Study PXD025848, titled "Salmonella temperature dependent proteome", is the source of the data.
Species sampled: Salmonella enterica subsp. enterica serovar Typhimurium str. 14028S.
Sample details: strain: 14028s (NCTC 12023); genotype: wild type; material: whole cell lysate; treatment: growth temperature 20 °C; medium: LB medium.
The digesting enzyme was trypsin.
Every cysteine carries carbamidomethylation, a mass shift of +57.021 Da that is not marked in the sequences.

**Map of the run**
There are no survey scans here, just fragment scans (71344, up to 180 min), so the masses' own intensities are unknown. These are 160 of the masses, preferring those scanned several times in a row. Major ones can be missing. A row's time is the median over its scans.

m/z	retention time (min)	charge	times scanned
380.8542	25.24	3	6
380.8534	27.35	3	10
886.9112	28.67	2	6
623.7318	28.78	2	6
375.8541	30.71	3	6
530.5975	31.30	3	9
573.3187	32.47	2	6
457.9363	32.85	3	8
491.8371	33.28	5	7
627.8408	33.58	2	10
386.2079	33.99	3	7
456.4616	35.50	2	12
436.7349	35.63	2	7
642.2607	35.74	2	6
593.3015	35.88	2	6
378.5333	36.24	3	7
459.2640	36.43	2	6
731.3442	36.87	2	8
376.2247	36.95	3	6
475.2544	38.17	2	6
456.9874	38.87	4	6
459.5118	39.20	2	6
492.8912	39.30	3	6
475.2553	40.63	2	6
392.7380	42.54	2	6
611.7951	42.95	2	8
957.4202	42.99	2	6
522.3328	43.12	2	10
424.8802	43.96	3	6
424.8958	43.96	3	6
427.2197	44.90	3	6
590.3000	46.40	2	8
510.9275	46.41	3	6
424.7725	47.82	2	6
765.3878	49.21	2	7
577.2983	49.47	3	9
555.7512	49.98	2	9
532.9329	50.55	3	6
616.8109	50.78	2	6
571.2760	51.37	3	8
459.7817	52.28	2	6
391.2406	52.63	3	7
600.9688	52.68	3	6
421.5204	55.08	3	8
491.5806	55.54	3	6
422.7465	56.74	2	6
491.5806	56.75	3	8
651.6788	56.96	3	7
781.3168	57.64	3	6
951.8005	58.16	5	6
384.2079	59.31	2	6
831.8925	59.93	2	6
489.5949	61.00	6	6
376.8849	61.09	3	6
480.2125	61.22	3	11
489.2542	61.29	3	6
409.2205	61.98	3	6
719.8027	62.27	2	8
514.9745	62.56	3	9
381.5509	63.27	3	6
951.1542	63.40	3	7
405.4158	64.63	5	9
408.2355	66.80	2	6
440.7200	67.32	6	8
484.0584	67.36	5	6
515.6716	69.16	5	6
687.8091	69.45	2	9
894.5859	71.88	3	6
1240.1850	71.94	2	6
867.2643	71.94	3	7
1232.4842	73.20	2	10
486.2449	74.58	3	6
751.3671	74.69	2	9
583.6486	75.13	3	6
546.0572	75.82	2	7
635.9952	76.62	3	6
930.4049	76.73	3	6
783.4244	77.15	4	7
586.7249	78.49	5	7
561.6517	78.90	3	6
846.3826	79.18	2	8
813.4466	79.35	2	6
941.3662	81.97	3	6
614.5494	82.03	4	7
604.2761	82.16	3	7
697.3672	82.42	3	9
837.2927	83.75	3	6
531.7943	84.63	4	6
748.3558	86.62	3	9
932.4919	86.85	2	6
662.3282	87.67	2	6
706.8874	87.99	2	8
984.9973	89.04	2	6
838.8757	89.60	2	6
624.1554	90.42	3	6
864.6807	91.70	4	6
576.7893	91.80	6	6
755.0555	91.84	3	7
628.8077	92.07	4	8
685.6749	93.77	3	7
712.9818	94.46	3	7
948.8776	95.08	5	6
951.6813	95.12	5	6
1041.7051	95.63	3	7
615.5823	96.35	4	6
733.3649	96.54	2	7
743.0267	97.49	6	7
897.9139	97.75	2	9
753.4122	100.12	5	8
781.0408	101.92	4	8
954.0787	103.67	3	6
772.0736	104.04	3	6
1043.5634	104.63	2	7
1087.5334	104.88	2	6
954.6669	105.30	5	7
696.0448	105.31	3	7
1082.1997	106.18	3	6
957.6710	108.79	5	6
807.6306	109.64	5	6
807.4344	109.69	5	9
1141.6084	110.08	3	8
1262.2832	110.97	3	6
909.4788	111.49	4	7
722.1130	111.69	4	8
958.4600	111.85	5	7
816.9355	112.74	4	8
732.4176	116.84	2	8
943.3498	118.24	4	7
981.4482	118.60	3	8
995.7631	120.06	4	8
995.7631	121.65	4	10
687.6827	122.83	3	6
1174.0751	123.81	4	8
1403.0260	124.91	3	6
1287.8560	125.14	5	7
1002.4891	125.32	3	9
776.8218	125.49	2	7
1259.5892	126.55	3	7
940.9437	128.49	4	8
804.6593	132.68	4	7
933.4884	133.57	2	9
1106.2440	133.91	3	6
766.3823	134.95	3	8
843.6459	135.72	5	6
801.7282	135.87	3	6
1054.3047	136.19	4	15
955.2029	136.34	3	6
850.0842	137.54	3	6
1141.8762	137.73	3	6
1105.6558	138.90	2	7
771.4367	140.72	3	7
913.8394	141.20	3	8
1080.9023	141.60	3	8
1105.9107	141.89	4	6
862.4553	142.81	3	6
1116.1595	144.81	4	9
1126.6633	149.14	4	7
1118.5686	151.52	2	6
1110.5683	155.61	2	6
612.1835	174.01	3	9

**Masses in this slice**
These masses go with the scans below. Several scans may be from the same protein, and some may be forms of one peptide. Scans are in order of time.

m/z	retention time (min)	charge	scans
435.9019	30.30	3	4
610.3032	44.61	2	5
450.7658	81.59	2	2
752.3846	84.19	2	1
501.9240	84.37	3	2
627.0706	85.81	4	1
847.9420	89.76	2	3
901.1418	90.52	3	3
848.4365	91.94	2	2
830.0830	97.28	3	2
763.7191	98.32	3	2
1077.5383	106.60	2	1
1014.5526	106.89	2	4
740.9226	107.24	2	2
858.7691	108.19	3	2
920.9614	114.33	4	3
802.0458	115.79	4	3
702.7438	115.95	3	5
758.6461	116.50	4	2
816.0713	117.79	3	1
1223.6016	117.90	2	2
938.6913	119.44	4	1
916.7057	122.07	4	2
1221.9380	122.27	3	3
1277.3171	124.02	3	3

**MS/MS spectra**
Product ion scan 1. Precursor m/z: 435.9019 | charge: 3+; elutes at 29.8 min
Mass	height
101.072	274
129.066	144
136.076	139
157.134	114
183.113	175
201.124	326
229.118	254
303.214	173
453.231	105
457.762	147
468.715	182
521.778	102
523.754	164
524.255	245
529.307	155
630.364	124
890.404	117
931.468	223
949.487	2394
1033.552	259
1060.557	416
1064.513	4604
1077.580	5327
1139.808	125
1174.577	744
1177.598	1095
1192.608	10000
Explained peaks: 303.214 = y2 | 529.307 = y4 | 457.762 = y7^2 | 1077.580 = y8 | 1192.608 = y9 | 229.118 = b2 | 1060.557 = y8-NH3 | 201.124 = a2 | 101.072 = imm(Q) | 136.076 = imm(Y)
Suggested sequence: IDYQRTPERK, probability 99%
Protein: asparaginase (ansB, A0A0F6B6K9)

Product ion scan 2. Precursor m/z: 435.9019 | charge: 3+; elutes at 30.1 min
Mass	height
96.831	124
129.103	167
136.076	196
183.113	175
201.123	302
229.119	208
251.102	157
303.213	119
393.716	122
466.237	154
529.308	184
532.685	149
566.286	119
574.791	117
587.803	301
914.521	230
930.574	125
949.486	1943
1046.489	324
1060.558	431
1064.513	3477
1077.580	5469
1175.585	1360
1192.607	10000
Same precursor as scan 1 and at about the same time. Recurring here: that scan's b2, y2, y4, y8 and y9.
Explained peaks: 303.213 = y2 | 529.308 = y4 | 914.521 = y7 | 1077.580 = y8 | 1192.607 = y9 | 229.119 = b2 | 129.103 = y1-H2O | 1060.558 = y8-NH3 | 1175.585 = y9-NH3 | 587.803 = y9-H2O^2 | 201.123 = a2 | 136.076 = imm(Y)
Suggested sequence: IDYQRTPERK, probability 99%
Protein: asparaginase (ansB, A0A0F6B6K9)

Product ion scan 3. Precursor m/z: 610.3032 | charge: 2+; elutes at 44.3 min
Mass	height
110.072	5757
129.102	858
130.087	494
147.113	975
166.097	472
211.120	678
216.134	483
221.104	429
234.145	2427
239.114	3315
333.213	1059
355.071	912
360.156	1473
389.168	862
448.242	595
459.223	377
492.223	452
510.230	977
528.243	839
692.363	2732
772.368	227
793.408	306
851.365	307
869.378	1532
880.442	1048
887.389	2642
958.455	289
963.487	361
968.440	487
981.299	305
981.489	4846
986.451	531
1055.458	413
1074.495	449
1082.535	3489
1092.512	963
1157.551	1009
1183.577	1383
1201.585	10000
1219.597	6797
Explained peaks: 147.113 = y1 | 234.145 = y2 | 333.213 = y3 | 448.242 = y4 | 692.363 = y6 | 793.408 = y7 | 880.442 = y8 | 981.489 = y9 | 1082.535 = y10 | 239.114 = b2 | 528.243 = b5 | 772.368 = b7 | 887.389 = b8 | 986.451 = b9 | 129.102 = y1-H2O | 130.087 = y1-NH3 | 216.134 = y2-H2O | 963.487 = y9-H2O | 221.104 = b2-H2O | 510.230 = b5-H2O | 869.378 = b8-H2O | 968.440 = b9-H2O | 211.120 = a2 | 1219.597 = prec | 360.156 = int PFD | 459.223 = int PFDV | 110.072 = imm(H)
Suggested sequence: HTTSTPFDVSK, probability 99%
Protein: asparaginase (ansB, A0A0F6B6K9)

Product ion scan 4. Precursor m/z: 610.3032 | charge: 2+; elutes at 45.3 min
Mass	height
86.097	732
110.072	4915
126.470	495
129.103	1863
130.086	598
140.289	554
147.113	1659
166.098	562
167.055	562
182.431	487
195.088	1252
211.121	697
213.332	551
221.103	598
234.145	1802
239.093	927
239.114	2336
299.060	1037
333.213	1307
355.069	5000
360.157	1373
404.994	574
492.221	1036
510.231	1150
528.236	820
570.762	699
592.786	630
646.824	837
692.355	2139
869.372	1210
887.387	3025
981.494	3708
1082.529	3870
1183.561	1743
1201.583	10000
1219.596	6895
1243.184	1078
Same precursor as scan 3. Recurring here: scan 3's b5, b8, y1, y2, y3, y6, y9 and y10.
Explained peaks: 147.113 = y1 | 234.145 = y2 | 333.213 = y3 | 692.355 = y6 | 981.494 = y9 | 1082.529 = y10 | 239.114 = b2 | 528.236 = b5 | 887.387 = b8 | 129.103 = y1-H2O | 130.086 = y1-NH3 | 221.103 = b2-H2O | 510.231 = b5-H2O | 869.372 = b8-H2O | 211.121 = a2 | 1219.596 = prec | 360.157 = int PFD | 110.072 = imm(H)
Suggested sequence: HTTSTPFDVSK, probability 99%
Protein: asparaginase (ansB, A0A0F6B6K9)

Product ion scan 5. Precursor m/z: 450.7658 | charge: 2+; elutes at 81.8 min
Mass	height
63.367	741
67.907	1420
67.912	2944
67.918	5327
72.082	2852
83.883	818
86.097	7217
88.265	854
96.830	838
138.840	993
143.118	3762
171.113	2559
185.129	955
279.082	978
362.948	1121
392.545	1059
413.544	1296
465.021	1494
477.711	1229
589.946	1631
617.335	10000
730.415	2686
Explained peaks: no assignments
Suggested sequence: not identified

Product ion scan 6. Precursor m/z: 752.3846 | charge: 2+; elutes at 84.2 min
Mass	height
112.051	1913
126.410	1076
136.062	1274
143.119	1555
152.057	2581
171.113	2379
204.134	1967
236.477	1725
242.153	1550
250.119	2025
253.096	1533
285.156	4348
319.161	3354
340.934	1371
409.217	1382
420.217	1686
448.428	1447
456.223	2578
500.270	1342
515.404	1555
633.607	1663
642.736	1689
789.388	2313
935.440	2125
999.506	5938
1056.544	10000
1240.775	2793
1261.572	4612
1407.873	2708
Explained peaks: 204.134 = y2 | 319.161 = y3 | 456.223 = y4 | 789.388 = y7 | 500.270 = y9^2 | 1056.544 = y10 | 171.113 = b2 | 285.156 = b3 | 143.119 = a2
Suggested sequence: AVNYGPLGYIHN(+0.98)GK, probability 98%
Protein: asparaginase (ansB, A0A0F6B6K9)

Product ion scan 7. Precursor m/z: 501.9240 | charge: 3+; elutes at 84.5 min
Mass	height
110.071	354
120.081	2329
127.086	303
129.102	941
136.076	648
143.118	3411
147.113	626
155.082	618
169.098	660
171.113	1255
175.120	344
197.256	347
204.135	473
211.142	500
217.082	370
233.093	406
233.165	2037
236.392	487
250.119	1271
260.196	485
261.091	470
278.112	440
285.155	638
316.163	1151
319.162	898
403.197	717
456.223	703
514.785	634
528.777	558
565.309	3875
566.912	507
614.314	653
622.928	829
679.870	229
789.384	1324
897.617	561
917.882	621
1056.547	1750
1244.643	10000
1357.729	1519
The same neutral mass as scan 6, at another charge and at about the same time. Shared peaks include that scan's b2, b3, y2, y3, y4, y7 and y10.
Explained peaks: 147.113 = y1 | 204.135 = y2 | 319.162 = y3 | 456.223 = y4 | 789.384 = y7 | 1056.547 = y10 | 528.777 = y10^2 | 171.113 = b2 | 285.155 = b3 | 129.102 = y1-H2O | 143.118 = a2 | 110.071 = imm(H) | 136.076 = imm(Y)
Suggested sequence: AVNYGPLGYIHN(+0.98)GK, probability 99%
Protein: asparaginase (ansB, A0A0F6B6K9)

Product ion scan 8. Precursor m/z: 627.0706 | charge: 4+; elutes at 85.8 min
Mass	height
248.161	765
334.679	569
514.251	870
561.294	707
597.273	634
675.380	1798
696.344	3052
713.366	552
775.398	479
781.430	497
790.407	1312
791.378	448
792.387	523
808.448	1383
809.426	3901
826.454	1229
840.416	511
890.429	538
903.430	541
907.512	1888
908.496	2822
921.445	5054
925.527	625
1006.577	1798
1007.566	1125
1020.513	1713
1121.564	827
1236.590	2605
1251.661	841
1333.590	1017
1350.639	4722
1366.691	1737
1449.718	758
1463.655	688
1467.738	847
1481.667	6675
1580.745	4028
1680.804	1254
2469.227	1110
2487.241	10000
Explained peaks: 248.161 = y2 | 675.380 = y6 | 790.407 = y7 | 921.445 = y8 | 1020.513 = y9 | 1121.564 = y10 | 561.294 = y10^2 | 1236.590 = y11 | 1350.639 = y12 | 1481.667 = y13 | 1580.745 = y14 | 840.416 = y15^2 | 713.366 = b7 | 826.454 = b8 | 925.527 = b9 | 903.430 = y8-H2O | 1333.590 = y12-NH3 | 1463.655 = y13-H2O | 597.273 = b6-NH3 | 696.344 = b7-NH3 | 808.448 = b8-H2O | 809.426 = b8-NH3 | 907.512 = b9-H2O | 908.496 = b9-NH3 | 1006.577 = b10-H2O | 1007.566 = b10-NH3 | 1251.661 = b12-H2O | 1366.691 = b13-H2O | 1467.738 = b14-H2O
Suggested sequence: QSANRGVLVVMNDTVMDGRDVTK, probability 99%
Protein: asparaginase (ansB, A0A0F6B6K9)

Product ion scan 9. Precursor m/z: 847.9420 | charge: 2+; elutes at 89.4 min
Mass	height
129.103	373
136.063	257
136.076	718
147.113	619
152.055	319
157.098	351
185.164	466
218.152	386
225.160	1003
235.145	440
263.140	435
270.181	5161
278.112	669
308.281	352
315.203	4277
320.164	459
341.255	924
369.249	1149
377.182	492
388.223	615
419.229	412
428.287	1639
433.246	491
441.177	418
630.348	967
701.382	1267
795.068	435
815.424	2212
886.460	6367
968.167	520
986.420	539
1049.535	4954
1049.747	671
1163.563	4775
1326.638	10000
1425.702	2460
Explained peaks: 147.113 = y1 | 218.152 = y2 | 315.203 = y3 | 428.287 = y4 | 630.348 = y6 | 701.382 = y7 | 815.424 = y8 | 886.460 = y9 | 1049.535 = y10 | 1163.563 = y11 | 1326.638 = y12 | 1425.702 = y13 | 157.098 = b2 | 270.181 = b3 | 369.249 = b4 | 129.103 = a2 | 341.255 = a4 | 235.145 = int VY-CO | 263.140 = int VY | 278.112 = int YN | 377.182 = int VYN | 433.246 = int GIVY | 441.177 = int YNY | 136.076 = imm(Y)
Suggested sequence: VGIVYNYANASDLPAK, probability 99%
Protein: asparaginase (ansB, A0A0F6B6K9)

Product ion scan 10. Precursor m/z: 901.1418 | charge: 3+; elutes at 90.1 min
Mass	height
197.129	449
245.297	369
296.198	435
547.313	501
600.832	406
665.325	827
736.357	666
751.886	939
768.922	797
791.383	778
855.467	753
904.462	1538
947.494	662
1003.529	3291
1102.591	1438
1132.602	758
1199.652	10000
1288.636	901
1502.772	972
Explained peaks: 547.313 = y5 | 791.383 = y7 | 904.462 = y8 | 1199.652 = y11 | 665.325 = b7 | 1003.529 = b11 | 1102.591 = b12 | 1502.772 = b17 | 751.886 = b17^2 | 947.494 = b21-NH3^2 | 197.129 = int PV | 296.198 = int PVV
Suggested sequence: AAYSSGKPAIGVGAGNTPVVIDETADIK, probability 90%
Protein: Aldehyde-alcohol dehydrogenase (adhE, A0A0F6B241)

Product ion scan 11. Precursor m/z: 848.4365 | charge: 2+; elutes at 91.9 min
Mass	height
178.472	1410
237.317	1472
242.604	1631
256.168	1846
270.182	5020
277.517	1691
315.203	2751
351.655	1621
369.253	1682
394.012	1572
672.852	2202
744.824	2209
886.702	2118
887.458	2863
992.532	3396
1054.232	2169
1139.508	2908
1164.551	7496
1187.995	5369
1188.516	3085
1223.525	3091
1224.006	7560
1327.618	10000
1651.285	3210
Compared with scan 9, this peptide measures about 0.99 Da heavier. Recurring here: scan 9's b3, b4 and y3. Shifted by that mass: scan 9's y9 to 887.458, y11 to 1164.551, y12 to 1327.618.
Explained peaks: 315.203 = y3 | 887.458 = y9 | 1164.551 = y11 | 1327.618 = y12 | 270.182 = b3 | 369.253 = b4
Suggested sequence: VGIVYNYAN(+0.98)ASDLPAK, probability 75% or VGIVYN(+0.98)YANASDLPAK, probability 5% or other, probability 20%
Localization is not certain.
Protein: asparaginase (ansB, A0A0F6B6K9), if the peptide is right

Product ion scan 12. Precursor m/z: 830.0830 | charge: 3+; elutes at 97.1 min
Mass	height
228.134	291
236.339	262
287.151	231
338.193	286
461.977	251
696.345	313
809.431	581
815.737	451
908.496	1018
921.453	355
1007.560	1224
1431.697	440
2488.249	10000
Compared with scan 8, the neutral mass is about 17.03 Da lighter. Recurring here: scan 8's y8. Shifted by that mass: scan 8's b7 to 696.345, b8 to 809.431, b9 to 908.496.
Explained peaks: 338.193 = y6^2 | 921.453 = y8 | 696.345 = b7 | 809.431 = b8 | 908.496 = b9 | 1007.560 = b10 | 2488.249 = prec
Suggested sequence: (-17.03)-QSANRGVLVVMNDTVMDGRDVTK, probability 90%
Protein: asparaginase (ansB, A0A0F6B6K9)

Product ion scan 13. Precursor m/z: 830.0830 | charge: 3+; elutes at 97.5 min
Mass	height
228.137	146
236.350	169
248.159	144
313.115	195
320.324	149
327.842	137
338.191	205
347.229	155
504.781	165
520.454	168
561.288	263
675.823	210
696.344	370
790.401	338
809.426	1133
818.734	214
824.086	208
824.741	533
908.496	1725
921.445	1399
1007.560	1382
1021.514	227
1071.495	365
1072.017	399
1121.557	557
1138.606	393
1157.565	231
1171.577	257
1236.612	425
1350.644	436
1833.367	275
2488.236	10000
Same precursor as scan 12 and at about the same time. Shared peaks include scan 12's b7, b8, b9, b10, y6^2 and y8.
Explained peaks: 248.159 = y2 | 347.229 = y3 | 338.191 = y6^2 | 790.401 = y7 | 921.445 = y8 | 1121.557 = y10 | 561.288 = y10^2 | 1236.612 = y11 | 1350.644 = y12 | 675.823 = y12^2 | 696.344 = b7 | 809.426 = b8 | 908.496 = b9 | 1007.560 = b10 | 1138.606 = b11 | 1071.495 = b20^2 | 1171.577 = b22^2 | 824.086 = prec-H2O^3 | 2488.236 = prec
Suggested sequence: (-17.03)-QSANRGVLVVMNDTVMDGRDVTK, probability 99%
Protein: asparaginase (ansB, A0A0F6B6K9)

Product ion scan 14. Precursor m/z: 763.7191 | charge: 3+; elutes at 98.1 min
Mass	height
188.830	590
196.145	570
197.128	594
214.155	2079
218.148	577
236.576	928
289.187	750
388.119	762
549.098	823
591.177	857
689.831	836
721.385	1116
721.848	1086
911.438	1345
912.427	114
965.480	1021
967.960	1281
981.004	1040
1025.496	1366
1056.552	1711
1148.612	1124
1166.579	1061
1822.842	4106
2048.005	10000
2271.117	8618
Explained peaks: 218.148 = y2 | 289.187 = y3 | 721.848 = y13^2 | 967.960 = y17^2 | 2048.005 = y18 | 214.155 = a2
Suggested sequence: QILLDTYYGRDFTEGEVAAK, probability 90%
Protein: Aldehyde-alcohol dehydrogenase (adhE, A0A0F6B241)

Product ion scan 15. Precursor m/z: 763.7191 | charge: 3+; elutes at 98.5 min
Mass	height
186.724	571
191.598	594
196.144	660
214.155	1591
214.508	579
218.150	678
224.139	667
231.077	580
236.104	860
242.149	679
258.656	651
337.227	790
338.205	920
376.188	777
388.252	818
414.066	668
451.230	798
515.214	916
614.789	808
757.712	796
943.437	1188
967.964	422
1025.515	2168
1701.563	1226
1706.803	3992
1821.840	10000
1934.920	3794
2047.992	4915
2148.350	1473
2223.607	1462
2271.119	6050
The same precursor as scan 14 and at about the same time. Recurring here: that scan's y2, y17^2 and y18.
Explained peaks: 218.150 = y2 | 388.252 = y4 | 1706.803 = y15 | 1821.840 = y16 | 1934.920 = y17 | 967.964 = y17^2 | 2047.992 = y18 | 242.149 = b2 | 224.139 = b2-H2O | 337.227 = b3-H2O | 338.205 = b3-NH3 | 214.155 = a2 | 757.712 = prec-H2O^3
Suggested sequence: QILLDTYYGRDFTEGEVAAK, probability 90%
Protein: Aldehyde-alcohol dehydrogenase (adhE, A0A0F6B241)

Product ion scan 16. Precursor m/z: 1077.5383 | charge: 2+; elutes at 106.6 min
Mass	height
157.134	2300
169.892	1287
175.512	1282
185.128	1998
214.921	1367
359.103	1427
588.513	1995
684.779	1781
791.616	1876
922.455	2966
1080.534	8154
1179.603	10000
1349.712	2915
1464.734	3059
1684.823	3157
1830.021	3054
Explained peaks: 1080.534 = y11 | 1179.603 = y12 | 1349.712 = y14 | 1464.734 = y15 | 1684.823 = y17 | 185.128 = b2 | 157.134 = a2
Suggested sequence: ALVDAGYDGIVSAGVGN(+0.98)GNLYK, probability 65% or ALVDAGYDGIVSAGVGNGN(+0.98)LYK, probability 15% or other, probability 20%
Localization is not certain.
Protein: asparaginase (ansB, A0A0F6B6K9), if the peptide is right

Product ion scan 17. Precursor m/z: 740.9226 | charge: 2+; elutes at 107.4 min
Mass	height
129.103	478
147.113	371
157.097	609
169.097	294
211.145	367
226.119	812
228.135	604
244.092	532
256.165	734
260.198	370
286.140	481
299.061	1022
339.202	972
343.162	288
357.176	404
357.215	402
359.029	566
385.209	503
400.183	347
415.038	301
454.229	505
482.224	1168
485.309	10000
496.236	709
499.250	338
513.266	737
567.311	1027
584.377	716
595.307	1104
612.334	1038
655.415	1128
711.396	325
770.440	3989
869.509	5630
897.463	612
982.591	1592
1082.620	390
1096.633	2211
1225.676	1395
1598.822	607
Explained peaks: 147.113 = y1 | 260.198 = y2 | 485.309 = y4 | 584.377 = y5 | 655.415 = y6 | 770.440 = y7 | 869.509 = y8 | 982.591 = y9 | 1096.633 = y10 | 1225.676 = y11 | 157.097 = b2 | 256.165 = b3 | 385.209 = b4 | 499.250 = b5 | 612.334 = b6 | 711.396 = b7 | 897.463 = b9 | 482.224 = b5-NH3 | 595.307 = b6-NH3 | 129.103 = a2 | 357.215 = a4 | 226.119 = int PQ | 228.135 = int NL | 244.092 = int EN | 286.140 = int GVE | 339.202 = int PQL | 343.162 = int VEN | 357.176 = int ENL | 400.183 = int GVEN
Suggested sequence: VGVENLVDAVPQLK, probability 99%
Protein: asparaginase (ansB, A0A0F6B6K9)

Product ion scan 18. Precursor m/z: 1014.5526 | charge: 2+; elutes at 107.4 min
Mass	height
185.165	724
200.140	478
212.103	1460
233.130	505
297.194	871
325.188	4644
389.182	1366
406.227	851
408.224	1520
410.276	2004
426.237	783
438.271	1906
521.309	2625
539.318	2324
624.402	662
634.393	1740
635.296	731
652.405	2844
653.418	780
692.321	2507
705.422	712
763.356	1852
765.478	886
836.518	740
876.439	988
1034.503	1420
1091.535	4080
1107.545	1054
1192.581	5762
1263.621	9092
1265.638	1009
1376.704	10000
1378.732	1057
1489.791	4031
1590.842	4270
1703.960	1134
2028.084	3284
Explained peaks: 406.227 = y4 | 635.296 = y7 | 692.321 = y8 | 763.356 = y9 | 876.439 = y10 | 1034.503 = y12 | 1091.535 = y13 | 1192.581 = y14 | 1263.621 = y15 | 1376.704 = y16 | 1489.791 = y17 | 1590.842 = y18 | 325.188 = b3 | 438.271 = b4 | 539.318 = b5 | 652.405 = b6 | 765.478 = b7 | 836.518 = b8 | 521.309 = b5-H2O | 634.393 = b6-H2O | 297.194 = a3 | 410.276 = a4 | 212.103 = int PN | 426.237 = int PNIT
Suggested sequence: LPNITILATGGTIAGGGDSATK, probability 99%
Protein: asparaginase (ansB, A0A0F6B6K9)

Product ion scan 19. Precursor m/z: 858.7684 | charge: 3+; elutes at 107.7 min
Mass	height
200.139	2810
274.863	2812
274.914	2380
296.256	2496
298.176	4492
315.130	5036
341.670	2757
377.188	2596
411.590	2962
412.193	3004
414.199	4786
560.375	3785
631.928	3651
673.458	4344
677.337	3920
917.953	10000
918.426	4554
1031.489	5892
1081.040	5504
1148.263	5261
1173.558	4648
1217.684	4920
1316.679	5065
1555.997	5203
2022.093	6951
Explained peaks: 560.375 = y5 | 673.458 = y6 | 917.953 = y16^2 | 1081.040 = y19^2 | 315.130 = b3 | 414.199 = b4
Suggested sequence: GEQVVNIGSQDMNDEVWLTLAKK, probability 60% or other, probability 40%
Protein: asparaginase (ansB, A0A0F6B6K9), if the peptide is right

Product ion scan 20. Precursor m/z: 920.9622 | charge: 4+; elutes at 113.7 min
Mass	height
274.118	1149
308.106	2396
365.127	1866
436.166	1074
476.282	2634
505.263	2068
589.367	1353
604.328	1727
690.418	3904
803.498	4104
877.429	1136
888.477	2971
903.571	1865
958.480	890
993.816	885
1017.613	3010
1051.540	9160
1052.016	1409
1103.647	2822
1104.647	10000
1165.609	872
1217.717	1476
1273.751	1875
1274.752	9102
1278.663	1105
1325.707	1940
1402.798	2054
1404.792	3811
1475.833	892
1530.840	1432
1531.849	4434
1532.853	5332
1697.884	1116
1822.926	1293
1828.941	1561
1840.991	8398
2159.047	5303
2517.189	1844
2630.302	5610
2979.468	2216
Explained peaks: 505.263 = y5 | 604.328 = y6 | 888.477 = y9 | 1051.540 = y10 | 1278.663 = y12 | 1325.707 = b12 | 1697.884 = b16 | 1828.941 = b17 | 958.480 = b18^2 | 2159.047 = b21 | 2517.189 = b24 | 2630.302 = b25 | 877.429 = b25^3
Suggested sequence: CNKPVVLVGAMRPSTSMSADGPFNLYNAVVTAADK, probability 90%
Protein: asparaginase (ansB, A0A0F6B6K9)

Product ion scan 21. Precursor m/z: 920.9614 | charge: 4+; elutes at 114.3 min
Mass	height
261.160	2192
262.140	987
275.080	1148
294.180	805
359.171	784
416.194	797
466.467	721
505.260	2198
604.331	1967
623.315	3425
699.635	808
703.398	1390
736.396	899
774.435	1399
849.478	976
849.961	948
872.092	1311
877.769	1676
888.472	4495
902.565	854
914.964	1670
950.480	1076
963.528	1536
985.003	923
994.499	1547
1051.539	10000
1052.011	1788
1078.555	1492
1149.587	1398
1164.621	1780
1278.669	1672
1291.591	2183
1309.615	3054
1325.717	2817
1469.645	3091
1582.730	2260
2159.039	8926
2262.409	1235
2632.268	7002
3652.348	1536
Same precursor as scan 20. Shared peaks include that scan's b12, b21, y5, y6, y9, y10 and y12.
Explained peaks: 262.140 = y2 | 505.260 = y5 | 604.331 = y6 | 703.398 = y7 | 774.435 = y8 | 888.472 = y9 | 1051.539 = y10 | 1164.621 = y11 | 1278.669 = y12 | 275.080 = b2 | 1325.717 = b12 | 914.964 = b17^2 | 2159.039 = b21 | 359.171 = int PFN | 416.194 = int GPFN
Suggested sequence: CNKPVVLVGAMRPSTSMSADGPFNLYNAVVTAADK, probability 90%
Protein: asparaginase (ansB, A0A0F6B6K9)

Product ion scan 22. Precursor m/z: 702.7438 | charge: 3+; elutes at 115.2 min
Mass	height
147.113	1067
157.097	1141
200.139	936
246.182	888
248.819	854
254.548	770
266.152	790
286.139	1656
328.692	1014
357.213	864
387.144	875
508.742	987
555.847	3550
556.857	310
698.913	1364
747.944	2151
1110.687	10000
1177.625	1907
Against scan 17, the neutral mass is about 625.38 Da heavier. The peaks in common include that scan's b2 and y1. Shifted by that mass: scan 17's y4 to 1110.687 (y10 here).
Explained peaks: 147.113 = y1 | 246.182 = y2 | 1110.687 = y10 | 555.847 = y10^2 | 747.944 = y14^2 | 157.097 = b2 | 286.139 = int GVE | 357.213 = int LKD
Suggested sequence: VGVENLVDAVPQLKDIAVVK, probability 90%
Protein: asparaginase (ansB, A0A0F6B6K9)

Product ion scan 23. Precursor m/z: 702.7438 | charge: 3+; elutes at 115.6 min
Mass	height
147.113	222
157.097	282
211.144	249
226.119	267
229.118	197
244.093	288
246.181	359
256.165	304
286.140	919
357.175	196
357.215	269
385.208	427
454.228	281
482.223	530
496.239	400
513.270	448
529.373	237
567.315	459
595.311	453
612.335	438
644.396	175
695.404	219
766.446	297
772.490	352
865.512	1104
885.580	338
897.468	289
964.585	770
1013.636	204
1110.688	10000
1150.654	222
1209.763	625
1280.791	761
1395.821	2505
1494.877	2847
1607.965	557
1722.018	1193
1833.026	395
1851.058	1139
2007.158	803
The same precursor as scan 22 and at about the same time. The peaks in common include that scan's b2, y1, y2 and y10.
Explained peaks: 147.113 = y1 | 246.181 = y2 | 529.373 = y5 | 644.396 = y6 | 772.490 = y7 | 885.580 = y8 | 1013.636 = y9 | 1110.688 = y10 | 1209.763 = y11 | 1280.791 = y12 | 1395.821 = y13 | 1494.877 = y14 | 1607.965 = y15 | 1722.018 = y16 | 1851.058 = y17 | 2007.158 = y19 | 157.097 = b2 | 256.165 = b3 | 385.208 = b4 | 612.335 = b6 | 897.468 = b9 | 482.223 = b5-NH3 | 595.311 = b6-NH3 | 357.215 = a4 | 226.119 = int PQ | 229.118 = int VE | 244.093 = int EN | 286.140 = int GVE | 357.175 = int ENL | 695.404 = int PQLKDI
Suggested sequence: VGVENLVDAVPQLKDIAVVK, probability 99%
Protein: asparaginase (ansB, A0A0F6B6K9)

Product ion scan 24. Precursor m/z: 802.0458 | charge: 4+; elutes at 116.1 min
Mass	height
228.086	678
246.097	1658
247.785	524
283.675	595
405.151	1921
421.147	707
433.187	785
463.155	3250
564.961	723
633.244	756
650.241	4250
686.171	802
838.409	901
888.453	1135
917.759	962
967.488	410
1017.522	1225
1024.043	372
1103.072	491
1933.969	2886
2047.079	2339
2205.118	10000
Explained peaks: no assignments
Suggested sequence: none found

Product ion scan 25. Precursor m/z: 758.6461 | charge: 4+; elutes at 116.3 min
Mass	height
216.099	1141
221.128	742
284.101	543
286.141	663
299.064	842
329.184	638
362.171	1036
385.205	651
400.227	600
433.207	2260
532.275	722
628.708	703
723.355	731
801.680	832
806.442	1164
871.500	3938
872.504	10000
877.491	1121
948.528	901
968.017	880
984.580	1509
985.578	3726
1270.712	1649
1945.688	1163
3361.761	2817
Explained peaks: 877.491 = y8 | 948.528 = y9 | 216.099 = b2 | 329.184 = b3
Suggested sequence: TNLAQLEQAEMDKVNVDLAAAGVAFKER, probability 60% or other, probability 40%
Protein: DNA polymerase III subunit theta (holE, A0A0F6B2K0), if the peptide is right
Another precursor seems to contribute: VFDAVLPLLNTSAR/2 at m/z 758.43, with 362.171 = b3 | 433.207 = b4 | 532.275 = b5 | 871.500 = y8 | 984.580 = y9 | 1270.712 = b12

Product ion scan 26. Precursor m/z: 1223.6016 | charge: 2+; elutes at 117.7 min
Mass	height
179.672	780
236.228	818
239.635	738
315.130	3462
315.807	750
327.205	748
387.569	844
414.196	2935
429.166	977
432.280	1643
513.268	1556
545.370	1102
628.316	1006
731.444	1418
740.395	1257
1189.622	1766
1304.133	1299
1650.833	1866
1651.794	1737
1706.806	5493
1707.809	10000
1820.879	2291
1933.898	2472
Explained peaks: 432.280 = y4 | 545.370 = y5 | 731.444 = y6 | 1706.806 = y15 | 315.130 = b3 | 414.196 = b4 | 513.268 = b5 | 740.395 = b7 | 327.205 = int QVV | 1707.809 = y15+i
Suggested sequence: GEQVVNIGSQDMNDEVWLTLAK, probability 90%
Protein: asparaginase (ansB, A0A0F6B6K9)

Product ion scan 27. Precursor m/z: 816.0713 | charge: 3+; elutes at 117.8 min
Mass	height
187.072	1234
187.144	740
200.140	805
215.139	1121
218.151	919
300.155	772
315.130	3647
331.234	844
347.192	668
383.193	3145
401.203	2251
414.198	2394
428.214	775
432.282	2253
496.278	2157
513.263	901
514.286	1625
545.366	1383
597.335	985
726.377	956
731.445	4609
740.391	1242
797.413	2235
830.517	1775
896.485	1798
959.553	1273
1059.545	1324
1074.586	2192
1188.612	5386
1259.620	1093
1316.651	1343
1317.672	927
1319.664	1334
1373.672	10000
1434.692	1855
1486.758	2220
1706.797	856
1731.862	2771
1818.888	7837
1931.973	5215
The same neutral mass as scan 26, in a different charge state and at about the same time. Recurring here: scan 26's b3, b4, b5, b7, y4, y5, y6 and y15.
Explained peaks: 218.151 = y2 | 331.234 = y3 | 432.282 = y4 | 545.366 = y5 | 731.445 = y6 | 830.517 = y7 | 959.553 = y8 | 1074.586 = y9 | 1188.612 = y10 | 1319.664 = y11 | 1434.692 = y12 | 1706.797 = y15 | 187.072 = b2 | 315.130 = b3 | 414.198 = b4 | 513.263 = b5 | 740.391 = b7 | 797.413 = b8 | 200.140 = y2-H2O | 187.144 = int LT-CO | 215.139 = int LT
Suggested sequence: GEQVVNIGSQDMNDEVWLTLAK, probability 99%
Protein: asparaginase (ansB, A0A0F6B6K9)
Another precursor seems to contribute: ADITLISGSTLGGAEYVAEHLAEK/3 at m/z 815.76, with 300.155 = b3 | 347.192 = y3 | 401.203 = b4 | 514.286 = b5 | 597.335 = y5 | 726.377 = y6 | 896.485 = y8 | 1059.545 = y9 | 1259.620 = y11 | 1316.651 = y12 | 1373.672 = y13 | 1486.758 = y14 | 1731.862 = y17 | 1818.888 = y18 | 1931.973 = y19

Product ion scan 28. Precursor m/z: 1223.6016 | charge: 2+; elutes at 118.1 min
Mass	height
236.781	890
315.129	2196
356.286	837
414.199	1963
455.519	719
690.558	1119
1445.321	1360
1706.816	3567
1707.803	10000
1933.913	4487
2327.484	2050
The same precursor as scan 26 and at about the same time. The peaks in common include scan 26's b3, b4 and y15.
Explained peaks: 1706.816 = y15 | 1933.913 = y17 | 315.129 = b3 | 414.199 = b4
Suggested sequence: GEQVVNIGSQDMNDEVWLTLAK, probability 60% or other, probability 40%
Protein: asparaginase (ansB, A0A0F6B6K9), if the peptide is right

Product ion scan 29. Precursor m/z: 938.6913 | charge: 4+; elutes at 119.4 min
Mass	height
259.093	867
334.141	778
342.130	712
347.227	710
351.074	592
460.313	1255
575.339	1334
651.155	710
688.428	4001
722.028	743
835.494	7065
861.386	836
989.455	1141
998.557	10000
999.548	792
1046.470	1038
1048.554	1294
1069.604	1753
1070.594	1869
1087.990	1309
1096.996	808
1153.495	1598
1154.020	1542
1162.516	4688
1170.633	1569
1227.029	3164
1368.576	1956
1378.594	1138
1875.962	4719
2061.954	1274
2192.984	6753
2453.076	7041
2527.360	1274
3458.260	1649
Explained peaks: 347.227 = y3 | 460.313 = y4 | 575.339 = y5 | 688.428 = y6 | 835.494 = y7 | 998.557 = y8 | 1069.604 = y9 | 1170.633 = y10 | 861.386 = b7 | 1368.576 = b12 | 1046.470 = b19^2 | 2192.984 = b20 | 1096.996 = b20^2 | 1162.516 = b21^2 | 2453.076 = b22 | 1227.029 = b22^2 | 1087.990 = b20-H2O^2 | 1153.495 = b21-H2O^2 | 1154.020 = b21-NH3^2 | 259.093 = int EE
Suggested sequence: KINTECDSTDGFVITHGTDTMEETAYFLDLTVK, probability 90%
Protein: asparaginase (ansB, A0A0F6B6K9)

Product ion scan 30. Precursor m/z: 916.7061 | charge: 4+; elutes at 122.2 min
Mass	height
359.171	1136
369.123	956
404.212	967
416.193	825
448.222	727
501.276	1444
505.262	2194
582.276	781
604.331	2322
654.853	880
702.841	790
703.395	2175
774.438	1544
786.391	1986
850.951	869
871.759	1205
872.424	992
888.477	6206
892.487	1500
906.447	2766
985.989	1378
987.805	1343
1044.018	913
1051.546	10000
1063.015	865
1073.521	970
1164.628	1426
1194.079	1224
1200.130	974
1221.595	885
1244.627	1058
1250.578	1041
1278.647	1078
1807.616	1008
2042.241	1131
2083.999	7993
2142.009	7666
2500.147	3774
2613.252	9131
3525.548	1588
Explained peaks: 404.212 = y4 | 505.262 = y5 | 604.331 = y6 | 703.395 = y7 | 774.438 = y8 | 888.477 = y9 | 1051.546 = y10 | 1164.628 = y11 | 1278.647 = y12 | 582.276 = b5 | 654.853 = b12^2 | 906.447 = b17^2 | 2142.009 = b21 | 2500.147 = b24 | 1250.578 = b24^2 | 2613.252 = b25 | 871.759 = b25^3 | 987.805 = b28^3 | 369.123 = b3-NH3 | 1063.015 = b21-NH3^2 | 359.171 = int PFN | 416.193 = int GPFN
Suggested sequence: CN(-17.03)KPVVLVGAMRPSTSMSADGPFNLYNAVVTAADK, probability 40% or other, probability 60%
Protein: asparaginase (ansB, A0A0F6B6K9), if the peptide is right

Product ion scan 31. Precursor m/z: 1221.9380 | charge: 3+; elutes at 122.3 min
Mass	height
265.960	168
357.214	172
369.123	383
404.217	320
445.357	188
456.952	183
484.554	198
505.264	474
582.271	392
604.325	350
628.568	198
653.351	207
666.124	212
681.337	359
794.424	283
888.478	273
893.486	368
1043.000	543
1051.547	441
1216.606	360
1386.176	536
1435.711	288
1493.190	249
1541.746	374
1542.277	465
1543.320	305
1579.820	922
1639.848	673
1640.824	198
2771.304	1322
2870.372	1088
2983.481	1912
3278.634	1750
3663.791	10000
Explained peaks: 404.217 = y4 | 505.264 = y5 | 604.325 = y6 | 888.478 = y9 | 1051.547 = y10 | 1579.820 = y15 | 2771.304 = y27 | 1386.176 = y27^2 | 2870.372 = y28 | 1435.711 = y28^2 | 2983.481 = y29 | 1541.746 = y30^2 | 3278.634 = y32 | 1639.848 = y32^2 | 582.271 = b5 | 681.337 = b6 | 794.424 = b7 | 893.486 = b8 | 1043.000 = b20^2 | 369.123 = b3-NH3 | 3663.791 = prec
Suggested sequence: CN(-17.03)KPVVLVGAMRPSTSMSADGPFNLYNAVVTAADK, probability 40% or other, probability 60%
Protein: asparaginase (ansB, A0A0F6B6K9), if the peptide is right

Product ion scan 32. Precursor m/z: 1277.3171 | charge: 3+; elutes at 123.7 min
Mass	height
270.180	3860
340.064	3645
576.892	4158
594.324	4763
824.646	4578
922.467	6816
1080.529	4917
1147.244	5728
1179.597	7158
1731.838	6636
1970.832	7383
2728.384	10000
Explained peaks: 594.324 = y5 | 922.467 = y9 | 1080.529 = y11 | 1179.597 = y12 | 270.180 = b3
Suggested sequence: VGIVYNYANASDLPAKALVDAGYDGIVSAGVGN(+0.98)GNLYK, probability 55% or other, probability 45%
Protein: asparaginase (ansB, A0A0F6B6K9), if the peptide is right

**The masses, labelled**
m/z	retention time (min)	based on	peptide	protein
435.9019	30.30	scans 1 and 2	IDYQRTPERK	ansB
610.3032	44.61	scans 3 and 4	HTTSTPFDVSK	ansB
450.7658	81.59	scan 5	unknown	-
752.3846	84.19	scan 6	AVNYGPLGYIHN(+0.98)GK	ansB
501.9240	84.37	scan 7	AVNYGPLGYIHN(+0.98)GK	ansB
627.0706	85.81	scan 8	QSANRGVLVVMNDTVMDGRDVTK	ansB
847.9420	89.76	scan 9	VGIVYNYANASDLPAK	ansB
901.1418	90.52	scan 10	AAYSSGKPAIGVGAGNTPVVIDETADIK	adhE
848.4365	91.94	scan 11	VGIVYNYAN(+0.98)ASDLPAK (uncertain)	ansB, if the peptide is right
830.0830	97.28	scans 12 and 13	(-17.03)-QSANRGVLVVMNDTVMDGRDVTK	ansB
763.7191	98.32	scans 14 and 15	QILLDTYYGRDFTEGEVAAK	adhE
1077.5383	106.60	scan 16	ALVDAGYDGIVSAGVGN(+0.98)GNLYK (uncertain)	ansB, if the peptide is right
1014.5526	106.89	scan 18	LPNITILATGGTIAGGGDSATK	ansB
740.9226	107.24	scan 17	VGVENLVDAVPQLK	ansB
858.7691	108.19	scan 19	GEQVVNIGSQDMNDEVWLTLAKK (uncertain)	ansB, if the peptide is right
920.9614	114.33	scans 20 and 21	CNKPVVLVGAMRPSTSMSADGPFNLYNAVVTAADK	ansB
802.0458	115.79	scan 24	unknown	-
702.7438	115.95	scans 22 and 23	VGVENLVDAVPQLKDIAVVK	ansB
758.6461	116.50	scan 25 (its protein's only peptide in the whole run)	TNLAQLEQAEMDKVNVDLAAAGVAFKER (uncertain)	holE, if the peptide is right (rests on one peptide)
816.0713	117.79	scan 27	GEQVVNIGSQDMNDEVWLTLAK	ansB
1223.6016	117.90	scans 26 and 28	GEQVVNIGSQDMNDEVWLTLAK	ansB
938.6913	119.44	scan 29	KINTECDSTDGFVITHGTDTMEETAYFLDLTVK	ansB
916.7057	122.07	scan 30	CN(-17.03)KPVVLVGAMRPSTSMSADGPFNLYNAVVTAADK (only a guess)	ansB, if the peptide is right
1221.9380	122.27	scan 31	CN(-17.03)KPVVLVGAMRPSTSMSADGPFNLYNAVVTAADK (only a guess)	ansB, if the peptide is right
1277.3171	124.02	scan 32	VGIVYNYANASDLPAKALVDAGYDGIVSAGVGN(+0.98)GNLYK (uncertain)	ansB, if the peptide is right

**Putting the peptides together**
- Scans 1, 2, 3, 4, 6, 7, 8, 9, 12, 13, 17, 18, 20, 21, 22, 23, 26, 27 and 29: 11 peptides of asparaginase (ansB, A0A0F6B6K9). These scans cover residues 23-44, 52-184, 195-229 and 236-251 of its 348 residues. Scans 11, 16, 19, 28, 30, 31 and 32 may belong here too.
- Scans 10, 14 and 15: 2 peptides of Aldehyde-alcohol dehydrogenase (adhE, A0A0F6B241). These scans cover residues 201-228 and 856-875 of its 892 residues.